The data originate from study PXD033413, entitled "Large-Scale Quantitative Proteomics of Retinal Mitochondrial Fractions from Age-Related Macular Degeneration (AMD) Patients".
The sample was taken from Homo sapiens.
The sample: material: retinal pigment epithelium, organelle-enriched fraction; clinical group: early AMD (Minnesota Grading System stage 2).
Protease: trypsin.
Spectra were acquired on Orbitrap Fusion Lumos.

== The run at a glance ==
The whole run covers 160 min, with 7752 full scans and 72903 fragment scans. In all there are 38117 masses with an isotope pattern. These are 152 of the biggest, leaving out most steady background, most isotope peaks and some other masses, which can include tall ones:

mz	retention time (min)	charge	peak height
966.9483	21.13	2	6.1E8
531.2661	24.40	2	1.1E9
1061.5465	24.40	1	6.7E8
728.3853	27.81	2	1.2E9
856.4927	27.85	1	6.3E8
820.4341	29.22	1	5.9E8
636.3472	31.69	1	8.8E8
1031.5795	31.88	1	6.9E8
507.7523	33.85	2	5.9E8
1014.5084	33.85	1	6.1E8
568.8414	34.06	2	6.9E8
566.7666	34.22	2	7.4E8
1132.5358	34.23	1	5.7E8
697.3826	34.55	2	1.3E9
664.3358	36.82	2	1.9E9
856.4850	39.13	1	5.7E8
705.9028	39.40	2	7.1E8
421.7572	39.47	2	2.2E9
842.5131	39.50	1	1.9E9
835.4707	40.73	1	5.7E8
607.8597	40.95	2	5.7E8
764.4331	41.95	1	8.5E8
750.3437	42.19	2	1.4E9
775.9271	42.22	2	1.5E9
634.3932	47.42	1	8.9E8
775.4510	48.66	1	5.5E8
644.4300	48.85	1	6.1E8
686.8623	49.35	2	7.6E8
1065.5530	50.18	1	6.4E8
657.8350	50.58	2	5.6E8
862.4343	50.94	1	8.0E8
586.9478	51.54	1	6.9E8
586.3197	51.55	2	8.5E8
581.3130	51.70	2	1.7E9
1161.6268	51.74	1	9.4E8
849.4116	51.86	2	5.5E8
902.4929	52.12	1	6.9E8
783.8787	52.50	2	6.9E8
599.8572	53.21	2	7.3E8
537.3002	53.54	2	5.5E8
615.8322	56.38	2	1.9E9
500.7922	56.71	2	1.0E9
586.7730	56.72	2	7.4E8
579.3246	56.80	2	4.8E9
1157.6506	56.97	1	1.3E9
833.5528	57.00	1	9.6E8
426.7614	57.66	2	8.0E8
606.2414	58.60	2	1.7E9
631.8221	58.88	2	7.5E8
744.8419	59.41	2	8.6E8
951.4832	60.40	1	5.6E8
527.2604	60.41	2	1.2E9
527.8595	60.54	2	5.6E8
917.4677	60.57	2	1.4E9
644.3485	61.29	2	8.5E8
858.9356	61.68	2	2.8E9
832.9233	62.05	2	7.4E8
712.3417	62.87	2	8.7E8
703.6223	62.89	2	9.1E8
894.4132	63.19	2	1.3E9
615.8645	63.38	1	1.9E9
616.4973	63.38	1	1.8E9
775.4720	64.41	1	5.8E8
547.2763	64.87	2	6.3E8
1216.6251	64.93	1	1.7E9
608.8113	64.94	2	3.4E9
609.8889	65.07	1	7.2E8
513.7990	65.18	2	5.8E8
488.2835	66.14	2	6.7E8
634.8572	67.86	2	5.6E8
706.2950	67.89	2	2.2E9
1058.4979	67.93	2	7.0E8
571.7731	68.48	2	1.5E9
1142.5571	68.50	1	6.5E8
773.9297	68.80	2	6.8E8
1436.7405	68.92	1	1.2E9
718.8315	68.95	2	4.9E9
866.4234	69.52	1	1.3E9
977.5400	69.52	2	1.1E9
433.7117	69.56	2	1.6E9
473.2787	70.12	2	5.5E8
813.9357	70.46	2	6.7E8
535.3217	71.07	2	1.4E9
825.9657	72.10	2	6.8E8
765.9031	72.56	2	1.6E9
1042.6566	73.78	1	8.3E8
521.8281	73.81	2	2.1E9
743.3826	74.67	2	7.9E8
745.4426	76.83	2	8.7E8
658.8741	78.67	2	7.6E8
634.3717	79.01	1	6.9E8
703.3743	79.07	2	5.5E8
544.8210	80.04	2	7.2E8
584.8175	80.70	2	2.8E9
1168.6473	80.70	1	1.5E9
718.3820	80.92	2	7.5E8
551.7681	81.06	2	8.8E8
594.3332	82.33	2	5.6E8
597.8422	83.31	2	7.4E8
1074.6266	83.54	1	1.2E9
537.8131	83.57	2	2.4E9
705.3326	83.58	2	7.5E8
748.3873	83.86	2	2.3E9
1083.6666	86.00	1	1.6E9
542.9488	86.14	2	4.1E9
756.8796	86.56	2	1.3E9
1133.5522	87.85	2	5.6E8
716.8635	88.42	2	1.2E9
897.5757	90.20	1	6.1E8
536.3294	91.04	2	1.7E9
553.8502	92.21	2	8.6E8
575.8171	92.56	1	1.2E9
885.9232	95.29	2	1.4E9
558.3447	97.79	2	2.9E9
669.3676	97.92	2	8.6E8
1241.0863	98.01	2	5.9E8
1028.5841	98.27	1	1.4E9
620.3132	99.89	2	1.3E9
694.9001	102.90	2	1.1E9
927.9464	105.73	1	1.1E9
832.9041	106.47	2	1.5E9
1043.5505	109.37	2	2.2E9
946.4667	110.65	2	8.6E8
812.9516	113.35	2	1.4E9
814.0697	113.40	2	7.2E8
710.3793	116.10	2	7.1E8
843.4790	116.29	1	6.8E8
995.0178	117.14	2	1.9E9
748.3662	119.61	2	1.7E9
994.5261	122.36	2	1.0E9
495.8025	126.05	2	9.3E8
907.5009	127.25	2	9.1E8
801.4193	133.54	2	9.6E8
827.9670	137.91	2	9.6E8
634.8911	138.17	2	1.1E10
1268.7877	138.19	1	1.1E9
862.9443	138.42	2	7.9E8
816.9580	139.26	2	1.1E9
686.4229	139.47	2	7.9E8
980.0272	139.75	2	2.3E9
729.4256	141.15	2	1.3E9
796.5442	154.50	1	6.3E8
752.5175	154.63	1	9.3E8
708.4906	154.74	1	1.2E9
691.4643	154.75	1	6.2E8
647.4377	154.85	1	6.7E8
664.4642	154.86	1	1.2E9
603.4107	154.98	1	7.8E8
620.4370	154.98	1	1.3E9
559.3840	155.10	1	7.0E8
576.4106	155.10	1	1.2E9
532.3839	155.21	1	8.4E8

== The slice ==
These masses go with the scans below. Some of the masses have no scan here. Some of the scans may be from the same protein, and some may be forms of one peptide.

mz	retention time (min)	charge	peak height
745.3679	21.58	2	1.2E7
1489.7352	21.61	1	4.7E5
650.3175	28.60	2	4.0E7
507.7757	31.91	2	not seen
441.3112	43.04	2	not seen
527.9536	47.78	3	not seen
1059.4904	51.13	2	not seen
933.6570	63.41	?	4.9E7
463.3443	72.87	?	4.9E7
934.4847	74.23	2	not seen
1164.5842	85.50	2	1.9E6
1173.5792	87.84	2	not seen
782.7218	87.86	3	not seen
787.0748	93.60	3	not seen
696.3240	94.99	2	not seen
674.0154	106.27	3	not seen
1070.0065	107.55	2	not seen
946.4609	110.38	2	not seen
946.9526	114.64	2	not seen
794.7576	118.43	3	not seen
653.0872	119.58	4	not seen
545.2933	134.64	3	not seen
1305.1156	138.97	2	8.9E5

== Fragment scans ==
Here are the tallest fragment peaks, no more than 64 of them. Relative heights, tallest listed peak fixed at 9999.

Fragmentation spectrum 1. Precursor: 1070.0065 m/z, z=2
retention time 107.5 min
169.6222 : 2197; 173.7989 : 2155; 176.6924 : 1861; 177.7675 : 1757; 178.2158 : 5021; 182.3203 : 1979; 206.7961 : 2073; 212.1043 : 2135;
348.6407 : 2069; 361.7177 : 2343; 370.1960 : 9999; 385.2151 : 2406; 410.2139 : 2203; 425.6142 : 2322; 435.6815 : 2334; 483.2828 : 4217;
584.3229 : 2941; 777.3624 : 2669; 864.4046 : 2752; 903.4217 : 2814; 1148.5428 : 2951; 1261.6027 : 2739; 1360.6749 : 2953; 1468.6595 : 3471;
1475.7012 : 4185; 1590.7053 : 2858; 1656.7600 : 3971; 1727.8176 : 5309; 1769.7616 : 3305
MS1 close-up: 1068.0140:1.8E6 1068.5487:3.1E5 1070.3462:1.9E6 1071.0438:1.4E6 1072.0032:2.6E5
Identified fragments: y3 +HTK 385.22; y9 903.42; y14 1468.66; y16 +TS 1656.76; b3 +(fo)-DLL 370.20; b4 +L 483.28; b5 +T 584.32
Peptide candidates:
* (fo)-DLLLTSSYLSDSGSTGEHTK [40%]
From: Amino acid transporter heavy chain SLC3A2 (SLC3A2, P08195), if the peptide is right

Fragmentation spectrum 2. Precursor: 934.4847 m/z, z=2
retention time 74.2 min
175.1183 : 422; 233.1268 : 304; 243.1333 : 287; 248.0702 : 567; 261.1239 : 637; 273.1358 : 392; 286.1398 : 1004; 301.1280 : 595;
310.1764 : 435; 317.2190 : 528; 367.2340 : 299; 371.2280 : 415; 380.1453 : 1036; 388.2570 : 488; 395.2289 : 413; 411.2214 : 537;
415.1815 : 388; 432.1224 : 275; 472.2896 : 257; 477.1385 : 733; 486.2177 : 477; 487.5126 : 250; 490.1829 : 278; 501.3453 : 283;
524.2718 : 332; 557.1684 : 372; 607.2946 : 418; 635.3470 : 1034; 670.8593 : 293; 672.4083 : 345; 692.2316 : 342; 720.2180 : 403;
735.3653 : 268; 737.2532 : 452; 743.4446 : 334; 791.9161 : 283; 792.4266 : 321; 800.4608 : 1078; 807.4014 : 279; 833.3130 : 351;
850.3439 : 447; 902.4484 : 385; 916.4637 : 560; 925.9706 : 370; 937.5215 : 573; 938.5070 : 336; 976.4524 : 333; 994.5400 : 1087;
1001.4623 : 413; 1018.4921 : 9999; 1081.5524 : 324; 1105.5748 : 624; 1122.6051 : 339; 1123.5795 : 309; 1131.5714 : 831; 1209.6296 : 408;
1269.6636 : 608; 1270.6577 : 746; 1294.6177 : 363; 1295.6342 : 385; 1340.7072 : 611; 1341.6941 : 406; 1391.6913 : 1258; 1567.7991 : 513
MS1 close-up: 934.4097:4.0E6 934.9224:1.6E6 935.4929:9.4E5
Identified fragments: y3 +GLK 317.22; y4 +A 388.26; y5 +L 501.35; y7 +GN 672.41; y8 +A 743.44; y9 +G 800.46; y10 +H 937.52; y11 +G 994.54; y12 +Q 1122.61; y13 +F 1269.66; y13²⁺ 635.35; y14 +A 1340.71; y14²⁺ 670.86; y15²⁺ +Q(deam) 735.37; y16²⁺ +L 791.92; b3 +IGD 286.14; y4-NH3 371.23; y12-NH3 1105.57; prec-NH3²⁺ 925.97; int. GDLQ(deam) 415.18; y13 13C 1270.66
Peptide candidates:
* IGDLQ(deam)AFQGHGAGNLAGLK [95%]
From: Amino acid transporter heavy chain SLC3A2 (SLC3A2, P08195)

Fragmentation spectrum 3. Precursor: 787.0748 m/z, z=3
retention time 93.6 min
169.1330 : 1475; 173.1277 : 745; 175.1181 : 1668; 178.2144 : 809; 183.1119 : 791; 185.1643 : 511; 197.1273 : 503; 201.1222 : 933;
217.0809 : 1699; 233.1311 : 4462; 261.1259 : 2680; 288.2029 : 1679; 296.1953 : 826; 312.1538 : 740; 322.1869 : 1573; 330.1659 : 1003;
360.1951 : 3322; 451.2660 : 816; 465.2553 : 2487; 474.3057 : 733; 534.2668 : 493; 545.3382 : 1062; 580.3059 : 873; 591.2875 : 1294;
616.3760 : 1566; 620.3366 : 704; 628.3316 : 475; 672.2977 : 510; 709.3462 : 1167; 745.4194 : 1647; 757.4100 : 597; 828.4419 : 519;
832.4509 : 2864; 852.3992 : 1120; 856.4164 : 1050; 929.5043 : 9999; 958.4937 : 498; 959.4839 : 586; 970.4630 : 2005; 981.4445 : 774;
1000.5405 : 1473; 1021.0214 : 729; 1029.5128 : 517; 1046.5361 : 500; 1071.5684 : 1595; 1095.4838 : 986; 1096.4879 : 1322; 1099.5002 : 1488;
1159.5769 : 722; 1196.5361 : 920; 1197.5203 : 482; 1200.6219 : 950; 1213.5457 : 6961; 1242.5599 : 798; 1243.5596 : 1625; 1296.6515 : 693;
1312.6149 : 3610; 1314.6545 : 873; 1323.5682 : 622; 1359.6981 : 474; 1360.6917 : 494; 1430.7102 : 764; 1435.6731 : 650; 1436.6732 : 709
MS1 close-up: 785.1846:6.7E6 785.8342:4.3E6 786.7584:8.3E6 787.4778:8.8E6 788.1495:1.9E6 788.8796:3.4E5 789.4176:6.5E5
Identified fragments: y1 +R 175.12; y4 +LVS 474.31; y5 +A 545.34; y6 +A 616.38; y7 +E 745.42; y8 +S 832.45; y9 +P 929.50; y9²⁺ 465.26; y10 +A 1000.54; y11 +A 1071.57; y12 +E 1200.62; b2 +VT 201.12; b3 +E 330.17; b10²⁺ 580.31; b12 +EA 1359.70; b13 +A 1430.71; b2-H2O 183.11; b3-H2O 312.15; b6-H2O 672.30; a2 173.13; b12 13C 1360.69
Peptide candidates:
* VTEC(cam)LSLDKLEAAPSEAALVSR [99%]
From: Phospholipid-transporting ATPase ABCA7 (ABCA7, Q8IZY2)
Another precursor seems to contribute: M(ox)LVNENFEEYLR/2 at m/z 786.87, with b2 261.13; y2 288.20; b3 360.20; y3 451.27; y5 709.35; y6 856.42; y7 970.46; y8 1099.50; y9 1213.55; y10 1312.61

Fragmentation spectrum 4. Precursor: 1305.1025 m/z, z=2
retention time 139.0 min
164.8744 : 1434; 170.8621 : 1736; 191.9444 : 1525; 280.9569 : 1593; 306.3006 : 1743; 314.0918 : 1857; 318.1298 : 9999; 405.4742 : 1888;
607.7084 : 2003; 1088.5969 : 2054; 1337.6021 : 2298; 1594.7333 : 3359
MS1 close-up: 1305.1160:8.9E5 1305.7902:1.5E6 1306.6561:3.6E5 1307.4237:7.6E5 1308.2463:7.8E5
Identified fragments: y3 +PSD 318.13; b12 1337.60; b14 +QE 1594.73
Peptide candidates:
* VFVHGDDLSGFYQEIDENILPSD [60%]
From: Retinaldehyde-binding protein 1 (RLBP1, P12271), if the peptide is right

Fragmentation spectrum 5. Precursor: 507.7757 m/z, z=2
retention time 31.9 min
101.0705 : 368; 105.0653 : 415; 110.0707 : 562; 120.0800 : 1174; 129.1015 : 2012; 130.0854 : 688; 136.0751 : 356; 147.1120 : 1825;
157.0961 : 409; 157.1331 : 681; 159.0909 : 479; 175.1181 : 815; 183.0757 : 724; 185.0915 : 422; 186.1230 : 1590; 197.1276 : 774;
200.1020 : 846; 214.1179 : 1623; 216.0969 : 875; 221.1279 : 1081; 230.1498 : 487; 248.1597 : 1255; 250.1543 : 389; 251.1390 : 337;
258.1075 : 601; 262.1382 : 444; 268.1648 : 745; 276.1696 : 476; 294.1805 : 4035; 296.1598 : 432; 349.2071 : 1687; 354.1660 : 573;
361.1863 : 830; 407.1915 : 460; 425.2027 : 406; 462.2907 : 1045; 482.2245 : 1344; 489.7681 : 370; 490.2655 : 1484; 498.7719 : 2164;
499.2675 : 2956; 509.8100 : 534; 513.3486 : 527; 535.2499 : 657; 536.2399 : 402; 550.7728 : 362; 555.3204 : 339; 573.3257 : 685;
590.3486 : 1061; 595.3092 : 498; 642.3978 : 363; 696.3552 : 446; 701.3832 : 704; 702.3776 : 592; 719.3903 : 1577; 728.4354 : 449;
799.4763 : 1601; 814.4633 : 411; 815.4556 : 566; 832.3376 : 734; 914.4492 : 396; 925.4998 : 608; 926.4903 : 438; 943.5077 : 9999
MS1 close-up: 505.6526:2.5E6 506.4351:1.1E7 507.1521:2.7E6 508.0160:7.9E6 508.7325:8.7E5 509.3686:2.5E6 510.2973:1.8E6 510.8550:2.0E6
Identified fragments: y1 +K 147.11; y2 +T 248.16; y3 +T 349.21; y4 +L 462.29; y5 +Q 590.35; y6 +E 719.39; y8 +Q(-nh3)L 943.51; b2 +AQ(-nh3) 183.08; b3 +L 296.16; b4 +E 425.20; y1-H2O 129.10; y1-NH3 130.09; y2-H2O 230.15; y5-NH3 573.33; y6-H2O 701.38; y7-H2O 814.46; y7-NH3 815.46; y8-H2O 925.50; b4-H2O 407.19; b5-H2O 535.25; a3 268.16; prec-H2O²⁺ 498.77; prec-NH3²⁺ 499.27; int. EQ 258.11; int. Q(-nh3)LE 354.17; int. Q(-nh3)LEQ 482.22; imm. Q 101.07
Peptide candidates:
* AQ(-nh3)LEQLTTK [45%]
From: Retinaldehyde-binding protein 1 (RLBP1, P12271), if the peptide is right

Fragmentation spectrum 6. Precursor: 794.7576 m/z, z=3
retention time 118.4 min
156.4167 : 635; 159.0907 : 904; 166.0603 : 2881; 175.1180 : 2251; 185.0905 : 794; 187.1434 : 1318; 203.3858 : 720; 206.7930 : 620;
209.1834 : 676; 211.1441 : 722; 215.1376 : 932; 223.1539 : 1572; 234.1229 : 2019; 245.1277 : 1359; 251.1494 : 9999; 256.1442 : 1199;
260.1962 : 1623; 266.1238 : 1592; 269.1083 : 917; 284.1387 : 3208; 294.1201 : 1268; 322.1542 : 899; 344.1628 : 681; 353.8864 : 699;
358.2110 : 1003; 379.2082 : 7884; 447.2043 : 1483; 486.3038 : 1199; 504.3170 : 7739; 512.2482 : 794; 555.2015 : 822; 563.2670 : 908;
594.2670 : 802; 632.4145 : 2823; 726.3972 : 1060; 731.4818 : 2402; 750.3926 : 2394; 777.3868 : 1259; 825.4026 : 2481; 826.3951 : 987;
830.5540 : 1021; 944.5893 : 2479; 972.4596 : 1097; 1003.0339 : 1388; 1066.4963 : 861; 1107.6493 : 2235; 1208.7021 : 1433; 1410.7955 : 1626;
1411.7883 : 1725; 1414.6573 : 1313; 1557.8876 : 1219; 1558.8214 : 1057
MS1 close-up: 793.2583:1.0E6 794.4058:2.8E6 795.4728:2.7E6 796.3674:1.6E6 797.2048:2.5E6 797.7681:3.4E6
Identified fragments: y2 +LK 260.20; y4 +PF 504.32; y5 +K 632.41; y6 +V 731.48; y7 +V 830.55; y8 +N 944.59; y9 +Y 1107.65; y10 +T 1208.70; y12 +TT 1410.80; b2 +IH 251.15; b3 +Q 379.21; b6 +PWY 825.40; b13²⁺ 826.40; y4-H2O 486.30; a2 223.15; int. PF 245.13; int. PW-CO 256.14; int. HQ 266.12; int. PW 284.14; int. PFL 358.21; int. PWY 447.20; int. PWYF 594.27; imm. W 159.09; y12 13C 1411.79
Peptide candidates:
* IHQPWYFTTTYNVVKPFLK [99%]
From: Retinaldehyde-binding protein 1 (RLBP1, P12271)

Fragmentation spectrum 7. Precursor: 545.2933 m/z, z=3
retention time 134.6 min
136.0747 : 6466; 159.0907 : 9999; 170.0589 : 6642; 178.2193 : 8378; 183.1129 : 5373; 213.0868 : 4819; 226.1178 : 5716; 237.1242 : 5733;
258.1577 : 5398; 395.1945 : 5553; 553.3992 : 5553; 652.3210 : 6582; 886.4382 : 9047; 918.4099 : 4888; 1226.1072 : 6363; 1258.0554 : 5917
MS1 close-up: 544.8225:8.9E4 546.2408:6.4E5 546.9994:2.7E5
Identified fragments: y5 652.32; y6²⁺ +H 395.19; y7 +P 886.44
Peptide candidates:
* QVFLIFPHFC(cam)LGR [90%]
From: Phospholipid-transporting ATPase ABCA7 (ABCA7, Q8IZY2)

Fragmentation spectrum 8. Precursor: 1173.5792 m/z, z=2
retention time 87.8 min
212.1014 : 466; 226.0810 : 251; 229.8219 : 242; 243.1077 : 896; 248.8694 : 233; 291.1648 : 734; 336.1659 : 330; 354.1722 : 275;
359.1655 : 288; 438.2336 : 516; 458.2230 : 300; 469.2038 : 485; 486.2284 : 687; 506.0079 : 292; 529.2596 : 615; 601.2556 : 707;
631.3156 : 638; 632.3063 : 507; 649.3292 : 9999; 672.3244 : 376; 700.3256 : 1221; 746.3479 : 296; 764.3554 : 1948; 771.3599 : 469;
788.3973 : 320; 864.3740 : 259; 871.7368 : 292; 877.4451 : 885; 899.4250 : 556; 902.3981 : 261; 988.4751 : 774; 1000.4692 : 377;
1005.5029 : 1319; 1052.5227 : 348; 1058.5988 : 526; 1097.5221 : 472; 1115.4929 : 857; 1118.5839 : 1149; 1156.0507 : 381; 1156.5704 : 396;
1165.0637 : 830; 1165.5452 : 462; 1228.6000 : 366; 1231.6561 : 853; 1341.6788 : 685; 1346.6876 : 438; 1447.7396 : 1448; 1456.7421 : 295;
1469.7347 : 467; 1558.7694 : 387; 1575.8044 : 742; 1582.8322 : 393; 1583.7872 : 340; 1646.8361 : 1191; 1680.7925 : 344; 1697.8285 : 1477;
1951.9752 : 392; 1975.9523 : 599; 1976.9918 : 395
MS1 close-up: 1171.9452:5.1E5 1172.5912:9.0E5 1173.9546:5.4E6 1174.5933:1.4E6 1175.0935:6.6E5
Identified fragments: y3 +GSK 291.16; y4 +F 438.23; y6 +PN 649.33; y7 +D 764.36; y8 +I 877.45; y9 +Q 1005.50; y10 +L 1118.58; y11 +L 1231.66; y12 +D 1346.69; y13 +T 1447.74; y14 +Q 1575.80; y14²⁺ 788.40; y15 +A 1646.84; y18 +DDV 1975.95; y18²⁺ 988.48; y19²⁺ +K 1052.52; b2 +NQ 243.11; b4 +KD 486.23; b5 +D 601.26; b6 +V 700.33; b7 +A 771.36; b8 +Q 899.43; b9 +T 1000.47; b10 +D 1115.49; b12 +LL 1341.68; b13 +Q 1469.73; b15 +ID 1697.83; y6-H2O 631.32; y6-NH3 632.31; y7-H2O 746.35; y14-NH3 1558.77; b2-NH3 226.08; b3-NH3 354.17; b4-NH3 469.20; b15-NH3 1680.79; prec-NH3²⁺ 1165.06; int. PN 212.10; int. KDDV 458.22
Peptide candidates:
* NQKDDVAQTDLLQIDPNFGSK [99%]
From: Amino acid transporter heavy chain SLC3A2 (SLC3A2, P08195)

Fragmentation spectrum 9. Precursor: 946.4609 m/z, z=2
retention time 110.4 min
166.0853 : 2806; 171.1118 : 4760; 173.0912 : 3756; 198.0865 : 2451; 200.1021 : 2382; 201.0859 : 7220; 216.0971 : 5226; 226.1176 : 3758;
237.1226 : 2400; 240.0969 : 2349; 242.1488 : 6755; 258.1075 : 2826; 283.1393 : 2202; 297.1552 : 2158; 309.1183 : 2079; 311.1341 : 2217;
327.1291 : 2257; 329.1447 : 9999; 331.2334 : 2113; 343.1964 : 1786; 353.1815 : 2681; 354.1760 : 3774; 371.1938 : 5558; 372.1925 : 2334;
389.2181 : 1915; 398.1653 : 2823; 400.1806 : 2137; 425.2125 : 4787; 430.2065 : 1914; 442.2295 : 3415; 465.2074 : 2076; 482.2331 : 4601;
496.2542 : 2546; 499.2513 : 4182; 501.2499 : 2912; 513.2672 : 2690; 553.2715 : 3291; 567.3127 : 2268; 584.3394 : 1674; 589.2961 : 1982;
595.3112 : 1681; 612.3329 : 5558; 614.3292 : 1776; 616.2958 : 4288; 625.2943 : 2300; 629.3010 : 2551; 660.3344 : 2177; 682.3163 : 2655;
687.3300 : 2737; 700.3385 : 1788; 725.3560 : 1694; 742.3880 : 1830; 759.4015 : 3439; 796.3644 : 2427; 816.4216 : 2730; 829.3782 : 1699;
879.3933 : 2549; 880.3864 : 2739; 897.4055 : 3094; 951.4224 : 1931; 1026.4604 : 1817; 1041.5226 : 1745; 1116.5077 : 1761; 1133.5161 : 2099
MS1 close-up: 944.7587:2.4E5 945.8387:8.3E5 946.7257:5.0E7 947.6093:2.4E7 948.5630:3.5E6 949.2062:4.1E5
Identified fragments: y1 +F 166.09; y2 +A 237.12; y11 1133.52; b2 +AV 171.11; b3 +A 242.15; b4 +E 371.19; b5 +Q 499.25; b6 +L 612.33; b7 +F 759.40; b8 +G 816.42; b10 +PQ 1041.52; b4-H2O 353.18; b6-NH3 595.31; a4 343.20; a6 584.34; int. GPQ 283.14; int. PQA 297.16; int. AEQ-H2O 311.13; int. AEQ 329.14; int. GPQA 354.18; int. QLF 389.22; int. AQAE 400.18; int. PQAQ 425.21; int. FGPQ 430.21; int. AEQL 442.23; int. PQAQAE 625.29
Peptide candidates:
* AVAEQLFGPQAQAENTAF [99%]
From: Retinaldehyde-binding protein 1 (RLBP1, P12271)

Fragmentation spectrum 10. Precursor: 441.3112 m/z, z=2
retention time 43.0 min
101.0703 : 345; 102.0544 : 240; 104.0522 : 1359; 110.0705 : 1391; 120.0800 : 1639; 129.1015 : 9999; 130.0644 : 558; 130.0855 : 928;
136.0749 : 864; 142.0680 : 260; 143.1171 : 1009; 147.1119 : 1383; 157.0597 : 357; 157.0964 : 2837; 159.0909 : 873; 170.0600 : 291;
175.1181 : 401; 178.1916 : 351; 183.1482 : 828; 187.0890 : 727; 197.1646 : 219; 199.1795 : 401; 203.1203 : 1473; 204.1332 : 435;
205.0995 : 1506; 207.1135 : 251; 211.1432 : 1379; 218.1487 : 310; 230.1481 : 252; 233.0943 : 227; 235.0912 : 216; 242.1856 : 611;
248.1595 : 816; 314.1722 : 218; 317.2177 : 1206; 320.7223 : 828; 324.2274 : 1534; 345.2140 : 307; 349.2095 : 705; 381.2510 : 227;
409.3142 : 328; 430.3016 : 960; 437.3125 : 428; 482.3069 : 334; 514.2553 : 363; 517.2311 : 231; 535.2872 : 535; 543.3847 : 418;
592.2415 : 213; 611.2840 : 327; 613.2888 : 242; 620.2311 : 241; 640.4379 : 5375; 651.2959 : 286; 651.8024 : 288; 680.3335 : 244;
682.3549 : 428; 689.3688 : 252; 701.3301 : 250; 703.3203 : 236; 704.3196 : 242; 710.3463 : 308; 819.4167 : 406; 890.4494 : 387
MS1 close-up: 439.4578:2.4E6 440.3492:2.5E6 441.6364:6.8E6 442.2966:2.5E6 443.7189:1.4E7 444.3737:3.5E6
Identified fragments: y1 +K 147.11; y2 +G 204.13; y3 +L 317.22; y4 +I 430.30; y5 +L 543.38; y6 +P 640.44; y6²⁺ 320.72; b2 +LK 242.19; y1-H2O 129.10; y1-NH3 130.09; b4-NH3²⁺ 218.15; int. PLI 324.23; int. PLIL 437.31
Peptide candidates:
* LKPLILGK [99%]
From: Phospholipid-transporting ATPase ABCA7 (ABCA7, Q8IZY2)
Another precursor seems to contribute: TMMVNC(cam)HAHFWTTK/4 at m/z 441.70, with b2 233.09; y2 248.16; y3 349.21; y4 535.29; y5 682.35; y6 819.42; y7 890.45

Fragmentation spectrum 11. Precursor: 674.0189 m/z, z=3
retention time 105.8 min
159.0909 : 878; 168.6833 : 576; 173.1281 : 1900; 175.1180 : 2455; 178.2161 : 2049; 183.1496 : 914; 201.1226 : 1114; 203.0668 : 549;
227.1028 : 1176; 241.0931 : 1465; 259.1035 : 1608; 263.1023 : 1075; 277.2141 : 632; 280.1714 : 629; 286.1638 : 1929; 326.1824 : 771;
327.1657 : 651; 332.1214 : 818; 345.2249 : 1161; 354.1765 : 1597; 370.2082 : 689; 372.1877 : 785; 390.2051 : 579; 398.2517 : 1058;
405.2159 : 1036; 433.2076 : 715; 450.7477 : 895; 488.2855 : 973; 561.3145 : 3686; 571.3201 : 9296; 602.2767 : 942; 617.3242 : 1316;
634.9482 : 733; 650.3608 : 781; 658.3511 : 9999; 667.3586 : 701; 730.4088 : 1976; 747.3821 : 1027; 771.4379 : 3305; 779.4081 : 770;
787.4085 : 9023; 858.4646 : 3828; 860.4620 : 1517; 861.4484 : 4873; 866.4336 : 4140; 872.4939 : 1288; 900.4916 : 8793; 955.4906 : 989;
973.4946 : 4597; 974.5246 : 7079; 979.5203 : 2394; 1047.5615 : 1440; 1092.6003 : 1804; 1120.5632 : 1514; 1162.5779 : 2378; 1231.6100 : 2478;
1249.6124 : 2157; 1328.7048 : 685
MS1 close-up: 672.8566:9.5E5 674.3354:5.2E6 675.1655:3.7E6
Identified fragments: y1 +R 175.12; y3 +AV 345.22; y5 +PE 571.32; y5²⁺ 286.16; y6 +S 658.35; y7 +L 771.44; y8 +S 858.46; y9 +D 973.49; y10 +F 1120.56; y11²⁺ +L 617.32; b3 +RLQ 398.25; b4 +Y 561.31; b6 +PE 787.41; b7 +L 900.49; b7²⁺ 450.75; b8 +F 1047.56; b9 +D 1162.58; b10 +S 1249.61; y9-H2O 955.49; b10-H2O 1231.61; a7 872.49; int. SL-CO 173.13; int. SL 201.12; int. DS 203.07; int. PE 227.10; int. FD 263.10; int. ELF 390.21; int. LQY 405.22
Peptide candidates:
* RLQYPELFDSLSPEAVR [99%]
From: Retinaldehyde-binding protein 1 (RLBP1, P12271)

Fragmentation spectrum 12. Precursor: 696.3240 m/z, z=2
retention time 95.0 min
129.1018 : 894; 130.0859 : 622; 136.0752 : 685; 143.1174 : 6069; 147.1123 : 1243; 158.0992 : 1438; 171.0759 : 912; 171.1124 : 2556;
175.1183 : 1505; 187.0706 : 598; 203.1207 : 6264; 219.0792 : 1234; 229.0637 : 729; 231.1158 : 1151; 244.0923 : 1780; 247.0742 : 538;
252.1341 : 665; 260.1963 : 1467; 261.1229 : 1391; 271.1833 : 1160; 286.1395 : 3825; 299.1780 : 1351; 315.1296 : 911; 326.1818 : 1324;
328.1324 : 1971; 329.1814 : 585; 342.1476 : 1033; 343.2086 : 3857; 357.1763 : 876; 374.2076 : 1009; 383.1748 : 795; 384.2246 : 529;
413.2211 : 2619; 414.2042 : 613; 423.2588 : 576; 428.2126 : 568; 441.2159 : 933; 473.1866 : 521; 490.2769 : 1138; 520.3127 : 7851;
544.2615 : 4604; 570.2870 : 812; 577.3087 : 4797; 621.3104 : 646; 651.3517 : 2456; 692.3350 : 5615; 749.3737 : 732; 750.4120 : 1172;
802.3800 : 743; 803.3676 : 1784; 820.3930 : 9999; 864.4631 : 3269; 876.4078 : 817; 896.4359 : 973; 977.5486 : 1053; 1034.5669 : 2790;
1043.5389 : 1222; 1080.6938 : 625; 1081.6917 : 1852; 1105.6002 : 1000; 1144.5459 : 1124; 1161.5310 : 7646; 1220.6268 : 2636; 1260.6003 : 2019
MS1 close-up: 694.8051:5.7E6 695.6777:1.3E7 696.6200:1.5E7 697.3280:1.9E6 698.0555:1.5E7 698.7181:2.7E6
Identified fragments: y1 +R 175.12; y3 +PA 343.21; y4 +F 490.28; y5 +S 577.31; y6 +D 692.34; y7 +Q 820.39; y10 +D(-h2o)ML 1161.53; y11 +V 1260.60; b2 +MV 231.12; b3 +D(-h2o) 328.13; y3-NH3 326.18; y7-H2O 802.38; y7-NH3 803.37; a2 203.12; int. D(-h2o)ML 342.15; int. LQD 357.18; int. VD(-h2o)ML 441.22
Peptide candidates:
* MVD(-h2o)MLQDSFPAR [90%]
From: Retinaldehyde-binding protein 1 (RLBP1, P12271)

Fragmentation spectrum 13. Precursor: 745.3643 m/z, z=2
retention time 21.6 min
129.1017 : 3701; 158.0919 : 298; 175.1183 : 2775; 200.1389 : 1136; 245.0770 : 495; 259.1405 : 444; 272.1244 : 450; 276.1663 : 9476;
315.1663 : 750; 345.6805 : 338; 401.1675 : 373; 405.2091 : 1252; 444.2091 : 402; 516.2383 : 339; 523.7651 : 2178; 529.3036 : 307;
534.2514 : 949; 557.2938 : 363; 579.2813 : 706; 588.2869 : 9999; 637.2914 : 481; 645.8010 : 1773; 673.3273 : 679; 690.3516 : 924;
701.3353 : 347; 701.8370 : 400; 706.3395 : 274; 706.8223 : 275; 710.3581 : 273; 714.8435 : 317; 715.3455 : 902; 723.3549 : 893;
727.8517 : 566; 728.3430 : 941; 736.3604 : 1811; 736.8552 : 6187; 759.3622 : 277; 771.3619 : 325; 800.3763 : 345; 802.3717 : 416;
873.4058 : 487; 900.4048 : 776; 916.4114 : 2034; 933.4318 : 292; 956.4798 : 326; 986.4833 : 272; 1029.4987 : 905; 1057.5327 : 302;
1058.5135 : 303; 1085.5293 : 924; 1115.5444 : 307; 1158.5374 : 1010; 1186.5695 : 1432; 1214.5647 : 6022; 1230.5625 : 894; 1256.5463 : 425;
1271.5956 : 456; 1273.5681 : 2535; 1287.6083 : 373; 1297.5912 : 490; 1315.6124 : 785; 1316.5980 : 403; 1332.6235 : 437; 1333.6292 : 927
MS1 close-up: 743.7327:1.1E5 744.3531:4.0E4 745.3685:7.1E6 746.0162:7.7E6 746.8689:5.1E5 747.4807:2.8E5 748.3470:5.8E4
Identified fragments: y1 +R 175.12; y2 +T 276.17; y3 +E 405.21; y4 +E 534.25; y5 +R 690.35; y7 +NE 933.43; y8²⁺ +L 523.77; y9²⁺ +E 588.29; y10²⁺ +D 645.80; b2 +AK 200.14; b3 +D 315.17; b4 +E 444.21; b5 +L 557.29; b7 +NE 800.38; b8 +R 956.48; b9 +E 1085.53; b10 +E 1214.56; b11 +T 1315.61; y1-NH3 158.09; y2-NH3 259.14; y4-H2O 516.24; y5-NH3 673.33; y6-NH3 802.37; y7-NH3 916.41; y8-NH3 1029.50; y9-NH3 1158.54; y9-H2O²⁺ 579.28; y10-NH3 1273.57; y10-NH3²⁺ 637.29; y11-NH3²⁺ 701.34; b11-H2O 1297.59; a9 1057.53; a10 1186.57; prec-H2O²⁺ 736.36; prec-NH3²⁺ 736.86; int. DE 245.08; y11-NH3²⁺ 13C 701.84
Peptide candidates:
* AKDELNEREETR [99%]
From: Retinaldehyde-binding protein 1 (RLBP1, P12271)

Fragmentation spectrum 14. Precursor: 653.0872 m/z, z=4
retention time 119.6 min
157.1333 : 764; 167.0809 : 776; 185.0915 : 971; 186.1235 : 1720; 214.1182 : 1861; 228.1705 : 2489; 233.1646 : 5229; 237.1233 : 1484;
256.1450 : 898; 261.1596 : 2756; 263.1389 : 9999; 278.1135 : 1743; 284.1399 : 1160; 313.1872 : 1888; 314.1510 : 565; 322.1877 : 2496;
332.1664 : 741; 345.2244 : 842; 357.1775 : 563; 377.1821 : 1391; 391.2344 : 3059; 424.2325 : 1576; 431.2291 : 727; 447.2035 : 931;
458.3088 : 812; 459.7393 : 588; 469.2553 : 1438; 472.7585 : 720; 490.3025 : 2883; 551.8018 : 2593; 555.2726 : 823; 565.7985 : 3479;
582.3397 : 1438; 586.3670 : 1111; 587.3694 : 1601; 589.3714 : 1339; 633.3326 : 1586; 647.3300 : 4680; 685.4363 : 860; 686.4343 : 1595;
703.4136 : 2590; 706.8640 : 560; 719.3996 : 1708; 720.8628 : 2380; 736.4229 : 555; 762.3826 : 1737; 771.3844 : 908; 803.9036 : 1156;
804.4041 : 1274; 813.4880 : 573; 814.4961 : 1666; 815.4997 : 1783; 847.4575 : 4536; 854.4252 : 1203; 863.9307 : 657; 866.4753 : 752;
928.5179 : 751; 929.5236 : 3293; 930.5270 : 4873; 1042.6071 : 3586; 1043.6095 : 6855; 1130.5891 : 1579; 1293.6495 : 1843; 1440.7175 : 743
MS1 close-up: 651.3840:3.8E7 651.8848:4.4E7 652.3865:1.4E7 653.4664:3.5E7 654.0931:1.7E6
Identified fragments: y2 +PF 263.14; y3 +K 391.23; y4 +V 490.30; y5 +V 589.37; y6 +N 703.41; y7 +Y 866.48; b3 +AIH 322.19; b4 +F 469.26; b5 +I 582.34; b6 +H 719.40; b7 +Q 847.46; b7²⁺ 424.23; b8²⁺ +P 472.76; b9 +W 1130.59; b9²⁺ 565.80; b10 +Y 1293.65; b10²⁺ 647.33; b11 +F 1440.72; b11²⁺ 720.86; b12²⁺ +T 771.38; b12-H2O²⁺ 762.38; a2 157.13; int. NV-CO 186.12; int. NV 214.12; int. VK 228.17; int. FI-CO 233.16; int. PW-CO 256.15; int. FI 261.16; int. YN 278.11; int. PW 284.14; int. NVV 313.19; int. YNV 377.18; int. PWY 447.20
Peptide candidates:
* AIHFIHQPWYFTTTYNVVKPF [99%]
From: Retinaldehyde-binding protein 1 (RLBP1, P12271)

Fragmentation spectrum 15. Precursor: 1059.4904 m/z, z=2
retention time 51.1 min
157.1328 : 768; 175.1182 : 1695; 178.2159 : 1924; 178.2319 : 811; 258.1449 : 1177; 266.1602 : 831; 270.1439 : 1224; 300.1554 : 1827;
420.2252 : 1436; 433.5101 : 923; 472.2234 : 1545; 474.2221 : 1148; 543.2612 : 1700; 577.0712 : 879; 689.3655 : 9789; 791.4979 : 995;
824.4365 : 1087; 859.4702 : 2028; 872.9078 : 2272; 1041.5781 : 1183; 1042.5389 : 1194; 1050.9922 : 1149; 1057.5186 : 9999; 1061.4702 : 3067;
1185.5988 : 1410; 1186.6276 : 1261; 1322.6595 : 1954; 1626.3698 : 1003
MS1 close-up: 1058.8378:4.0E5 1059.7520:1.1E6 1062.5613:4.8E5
Identified fragments: y1 +R 175.12; y9 1057.52; y10 +K 1185.60; y11 +H 1322.66; b3 +ALD 300.16; b9 1061.47; a2 157.13; prec-NH3²⁺ 1050.99
Peptide candidates:
* ALDMSYDHKPEDEVELAR [90%]
From: Protein phosphatase 1G (PPM1G, O15355)

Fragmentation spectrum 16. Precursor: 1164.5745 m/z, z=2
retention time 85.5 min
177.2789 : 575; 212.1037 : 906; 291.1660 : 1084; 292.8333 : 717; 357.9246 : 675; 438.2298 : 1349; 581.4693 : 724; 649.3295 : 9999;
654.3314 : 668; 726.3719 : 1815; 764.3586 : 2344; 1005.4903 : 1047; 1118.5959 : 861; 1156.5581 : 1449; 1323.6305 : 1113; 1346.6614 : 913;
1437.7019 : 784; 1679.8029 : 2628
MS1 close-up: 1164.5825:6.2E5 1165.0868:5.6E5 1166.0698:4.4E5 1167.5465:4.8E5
Identified fragments: y3 +GSK 291.17; y4 +F 438.23; y6 +PN 649.33; y7 +D 764.36; y9 +QI 1005.49; y10 +L 1118.60; b12 1323.63; b13²⁺ +Q 726.37; b15 +ID 1679.80; int. PN 212.10
Peptide candidates:
* NQKDDVAQTD(-h2o)LLQIDPNFGSK [10%]
* NQKD(-h2o)DVAQTDLLQIDPNFGSK [10%]
* NQKDD(-h2o)VAQTDLLQIDPNFGSK [10%]
The doubt is over which residue is modified.
From: Amino acid transporter heavy chain SLC3A2 (SLC3A2, P08195), if the peptide is right

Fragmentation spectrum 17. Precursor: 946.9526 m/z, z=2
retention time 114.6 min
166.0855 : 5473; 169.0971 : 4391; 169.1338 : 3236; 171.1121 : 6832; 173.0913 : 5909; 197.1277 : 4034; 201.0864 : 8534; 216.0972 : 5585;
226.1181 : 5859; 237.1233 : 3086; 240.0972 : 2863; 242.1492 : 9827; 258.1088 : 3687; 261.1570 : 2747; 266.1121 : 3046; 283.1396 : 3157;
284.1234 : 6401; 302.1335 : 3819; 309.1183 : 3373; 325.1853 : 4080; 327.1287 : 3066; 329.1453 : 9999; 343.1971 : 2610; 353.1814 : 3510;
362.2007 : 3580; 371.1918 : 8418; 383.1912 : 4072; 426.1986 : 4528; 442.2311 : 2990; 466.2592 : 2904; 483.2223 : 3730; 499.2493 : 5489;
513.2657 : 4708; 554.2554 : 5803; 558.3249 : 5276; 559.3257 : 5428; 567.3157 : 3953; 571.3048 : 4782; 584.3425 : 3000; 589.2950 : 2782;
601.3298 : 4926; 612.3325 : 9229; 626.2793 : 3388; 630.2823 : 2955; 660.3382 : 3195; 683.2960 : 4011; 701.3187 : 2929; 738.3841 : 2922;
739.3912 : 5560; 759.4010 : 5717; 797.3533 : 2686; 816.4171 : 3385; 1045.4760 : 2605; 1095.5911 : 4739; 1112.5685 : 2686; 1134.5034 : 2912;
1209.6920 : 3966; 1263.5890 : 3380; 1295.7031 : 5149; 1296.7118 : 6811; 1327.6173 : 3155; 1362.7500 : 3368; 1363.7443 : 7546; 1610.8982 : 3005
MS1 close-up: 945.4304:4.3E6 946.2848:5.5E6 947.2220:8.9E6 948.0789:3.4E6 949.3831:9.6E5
Relative to scan 9, the neutral mass is about 0.98 Da heavier. Shared peaks include scan 9's b3, b4, b5, b6, b7, b8, y1 and y2. Shifted by that mass: scan 9's y11 to 1134.50.
Identified fragments: y1 +F 166.09; y2 +A 237.12; y11 1134.50; b2 +AV 171.11; b3 +A 242.15; b4 +E 371.19; b5 +Q 499.25; b6 +L 612.33; b7 +F 759.40; b8 +G 816.42; b11 +PQA 1112.57; b4-H2O 353.18; a4 343.20; a6 584.34; int. GPQ 283.14; int. AEQ 329.15; int. AEQL 442.23
Peptide candidates:
* AVAEQLFGPQAQAEN(deam)TAF [85%]
* AVAEQLFGPQAQ(deam)AENTAF [15%]
The doubt is over which residue is modified.
From: Retinaldehyde-binding protein 1 (RLBP1, P12271)

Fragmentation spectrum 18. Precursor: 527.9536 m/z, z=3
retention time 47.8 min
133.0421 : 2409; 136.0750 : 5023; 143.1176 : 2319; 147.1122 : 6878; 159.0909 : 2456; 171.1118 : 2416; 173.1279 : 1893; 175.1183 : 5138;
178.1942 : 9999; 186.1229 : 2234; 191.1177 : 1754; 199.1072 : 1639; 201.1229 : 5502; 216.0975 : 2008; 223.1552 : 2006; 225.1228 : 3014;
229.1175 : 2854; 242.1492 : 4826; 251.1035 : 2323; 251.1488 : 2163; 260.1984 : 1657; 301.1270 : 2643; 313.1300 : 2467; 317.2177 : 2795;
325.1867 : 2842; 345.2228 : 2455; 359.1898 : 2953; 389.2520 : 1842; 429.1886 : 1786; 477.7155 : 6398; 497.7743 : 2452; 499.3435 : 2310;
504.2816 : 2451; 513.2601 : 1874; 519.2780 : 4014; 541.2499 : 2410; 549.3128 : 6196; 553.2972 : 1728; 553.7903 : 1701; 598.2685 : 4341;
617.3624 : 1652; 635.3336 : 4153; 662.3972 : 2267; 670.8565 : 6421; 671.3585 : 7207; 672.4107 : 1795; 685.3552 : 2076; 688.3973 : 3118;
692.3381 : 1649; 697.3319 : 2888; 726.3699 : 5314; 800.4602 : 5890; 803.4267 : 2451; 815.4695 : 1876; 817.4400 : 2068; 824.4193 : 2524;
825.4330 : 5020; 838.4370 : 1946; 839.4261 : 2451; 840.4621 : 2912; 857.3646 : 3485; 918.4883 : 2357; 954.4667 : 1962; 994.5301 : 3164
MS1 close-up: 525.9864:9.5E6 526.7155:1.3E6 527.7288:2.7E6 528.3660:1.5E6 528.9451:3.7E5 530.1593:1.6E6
Relative to scan 2, this peptide measures about 286.12 Da lighter. The peaks in common include that scan's y3, y7, y9, y11, y13²⁺ and y14²⁺.
Identified fragments: y1 +K 147.11; y2 +L 260.20; y3 +G 317.22; y7 672.41; y9 +GA 800.46; y11 +GH 994.53; y11²⁺ 497.77; y13²⁺ +FQ 635.33; y14²⁺ +A 670.86; b2 +LQ 242.15; b8 839.43; y12-NH3²⁺ 553.30; y15-NH3²⁺ 726.37; b2-NH3 225.12; y14²⁺ 13C 671.36
Peptide candidates:
* LQAFQGHGAGNLAGLK [99%]
From: Amino acid transporter heavy chain SLC3A2 (SLC3A2, P08195)

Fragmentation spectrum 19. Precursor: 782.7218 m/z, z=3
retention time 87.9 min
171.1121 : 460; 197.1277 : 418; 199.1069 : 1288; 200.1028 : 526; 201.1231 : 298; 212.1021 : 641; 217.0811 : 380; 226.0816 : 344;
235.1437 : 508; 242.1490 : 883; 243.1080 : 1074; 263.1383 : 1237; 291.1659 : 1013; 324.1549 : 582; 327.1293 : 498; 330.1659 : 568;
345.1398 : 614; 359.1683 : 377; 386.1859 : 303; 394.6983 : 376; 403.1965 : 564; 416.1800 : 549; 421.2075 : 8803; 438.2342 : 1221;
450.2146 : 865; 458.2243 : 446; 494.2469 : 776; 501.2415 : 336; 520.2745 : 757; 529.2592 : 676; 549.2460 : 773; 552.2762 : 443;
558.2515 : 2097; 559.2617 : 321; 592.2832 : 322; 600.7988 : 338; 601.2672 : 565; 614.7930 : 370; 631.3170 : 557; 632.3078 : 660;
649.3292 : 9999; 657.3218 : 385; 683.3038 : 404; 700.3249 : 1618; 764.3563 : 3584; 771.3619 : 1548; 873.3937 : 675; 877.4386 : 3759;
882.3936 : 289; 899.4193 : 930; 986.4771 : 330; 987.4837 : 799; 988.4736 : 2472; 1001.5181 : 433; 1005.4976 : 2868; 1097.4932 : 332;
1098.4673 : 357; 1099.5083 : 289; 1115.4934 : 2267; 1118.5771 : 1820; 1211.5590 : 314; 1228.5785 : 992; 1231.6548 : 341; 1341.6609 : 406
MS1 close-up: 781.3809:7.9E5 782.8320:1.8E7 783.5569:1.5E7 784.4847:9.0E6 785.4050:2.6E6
Same neutral mass as scan 8, in a different charge state and at about the same time. Shared peaks include scan 8's y4, y6, y7, y8, y9, y10, y11 and y18²⁺.
Identified fragments: y3 +GSK 291.17; y4 +F 438.23; y5 +N 552.28; y6 +P 649.33; y7 +D 764.36; y8 +I 877.44; y9 +Q 1005.50; y10 +L 1118.58; y11 +L 1231.65; y18²⁺ 988.47; b2 +NQ 243.11; b6 700.32; b7 +A 771.36; b7²⁺ 386.19; b8 +Q 899.42; b8²⁺ 450.21; b10 +TD 1115.49; b10²⁺ 558.25; b11 +L 1228.58; b11²⁺ 614.79; b12 +L 1341.66; y4-NH3 421.21; y6-H2O 631.32; y6-NH3 632.31; y9-H2O 987.48; y9-H2O²⁺ 494.25; b2-NH3 226.08; b6-NH3 683.30; b8-NH3 882.39; b10-H2O 1097.49; b10-NH3 1098.47; b10-H2O²⁺ 549.25; b11-NH3 1211.56; int. VA 171.11; int. AQ 200.10; int. PN 212.10; int. TD 217.08; int. LQ 242.15; int. DPN 327.13; int. TDL 330.17; int. QTD 345.14; int. PNF 359.17; int. AQTD 416.18; int. KDDV 458.22
Peptide candidates:
* NQKDDVAQTDLLQIDPNFGSK [99%]
From: Amino acid transporter heavy chain SLC3A2 (SLC3A2, P08195)

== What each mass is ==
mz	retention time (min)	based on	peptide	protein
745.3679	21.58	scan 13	AKDELNEREETR	RLBP1
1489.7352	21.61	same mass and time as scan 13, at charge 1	AKDELNEREETR	RLBP1
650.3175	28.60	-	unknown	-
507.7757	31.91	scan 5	AQ(-nh3)LEQLTTK (only a guess)	RLBP1, if the peptide is right
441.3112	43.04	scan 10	LKPLILGK	ABCA7
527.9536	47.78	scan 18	LQAFQGHGAGNLAGLK	SLC3A2
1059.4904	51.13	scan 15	ALDMSYDHKPEDEVELAR	PPM1G
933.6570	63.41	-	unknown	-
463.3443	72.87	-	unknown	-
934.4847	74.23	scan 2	IGDLQ(deam)AFQGHGAGNLAGLK	SLC3A2
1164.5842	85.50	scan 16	NQKDDVAQTD(-h2o)LLQIDPNFGSK (only a guess)	SLC3A2, if the peptide is right
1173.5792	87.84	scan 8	NQKDDVAQTDLLQIDPNFGSK	SLC3A2
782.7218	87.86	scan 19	NQKDDVAQTDLLQIDPNFGSK	SLC3A2
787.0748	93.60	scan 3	VTEC(cam)LSLDKLEAAPSEAALVSR	ABCA7
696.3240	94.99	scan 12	MVD(-h2o)MLQDSFPAR	RLBP1
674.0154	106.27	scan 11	RLQYPELFDSLSPEAVR	RLBP1
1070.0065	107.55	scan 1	(fo)-DLLLTSSYLSDSGSTGEHTK (only a guess)	SLC3A2, if the peptide is right
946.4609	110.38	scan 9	AVAEQLFGPQAQAENTAF	RLBP1
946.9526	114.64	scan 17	AVAEQLFGPQAQAEN(deam)TAF (site uncertain)	RLBP1
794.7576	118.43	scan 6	IHQPWYFTTTYNVVKPFLK	RLBP1
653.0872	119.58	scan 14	AIHFIHQPWYFTTTYNVVKPF	RLBP1
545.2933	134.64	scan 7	QVFLIFPHFC(cam)LGR	ABCA7
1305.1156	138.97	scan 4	VFVHGDDLSGFYQEIDENILPSD (uncertain)	RLBP1, if the peptide is right

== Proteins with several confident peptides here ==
- Scans 2, 8, 18 and 19: 3 peptides of Amino acid transporter heavy chain SLC3A2 (SLC3A2, P08195). These scans cover residues 227-245 and 267-287 of its 630 residues. Scans 1 and 16 may belong here too.
- Scans 3, 7 and 10: 3 peptides of Phospholipid-transporting ATPase ABCA7 (ABCA7, Q8IZY2). These scans cover residues 287-294, 403-424 and 1686-1698 of its 2146 residues.
- Scans 6, 9, 11, 12, 13, 14 and 17: 6 peptides of Retinaldehyde-binding protein 1 (RLBP1, P12271). These scans cover residues 48-59, 121-137, 223-234, 237-259 and 300-317 of its 317 residues. Scans 4 and 5 may belong here too.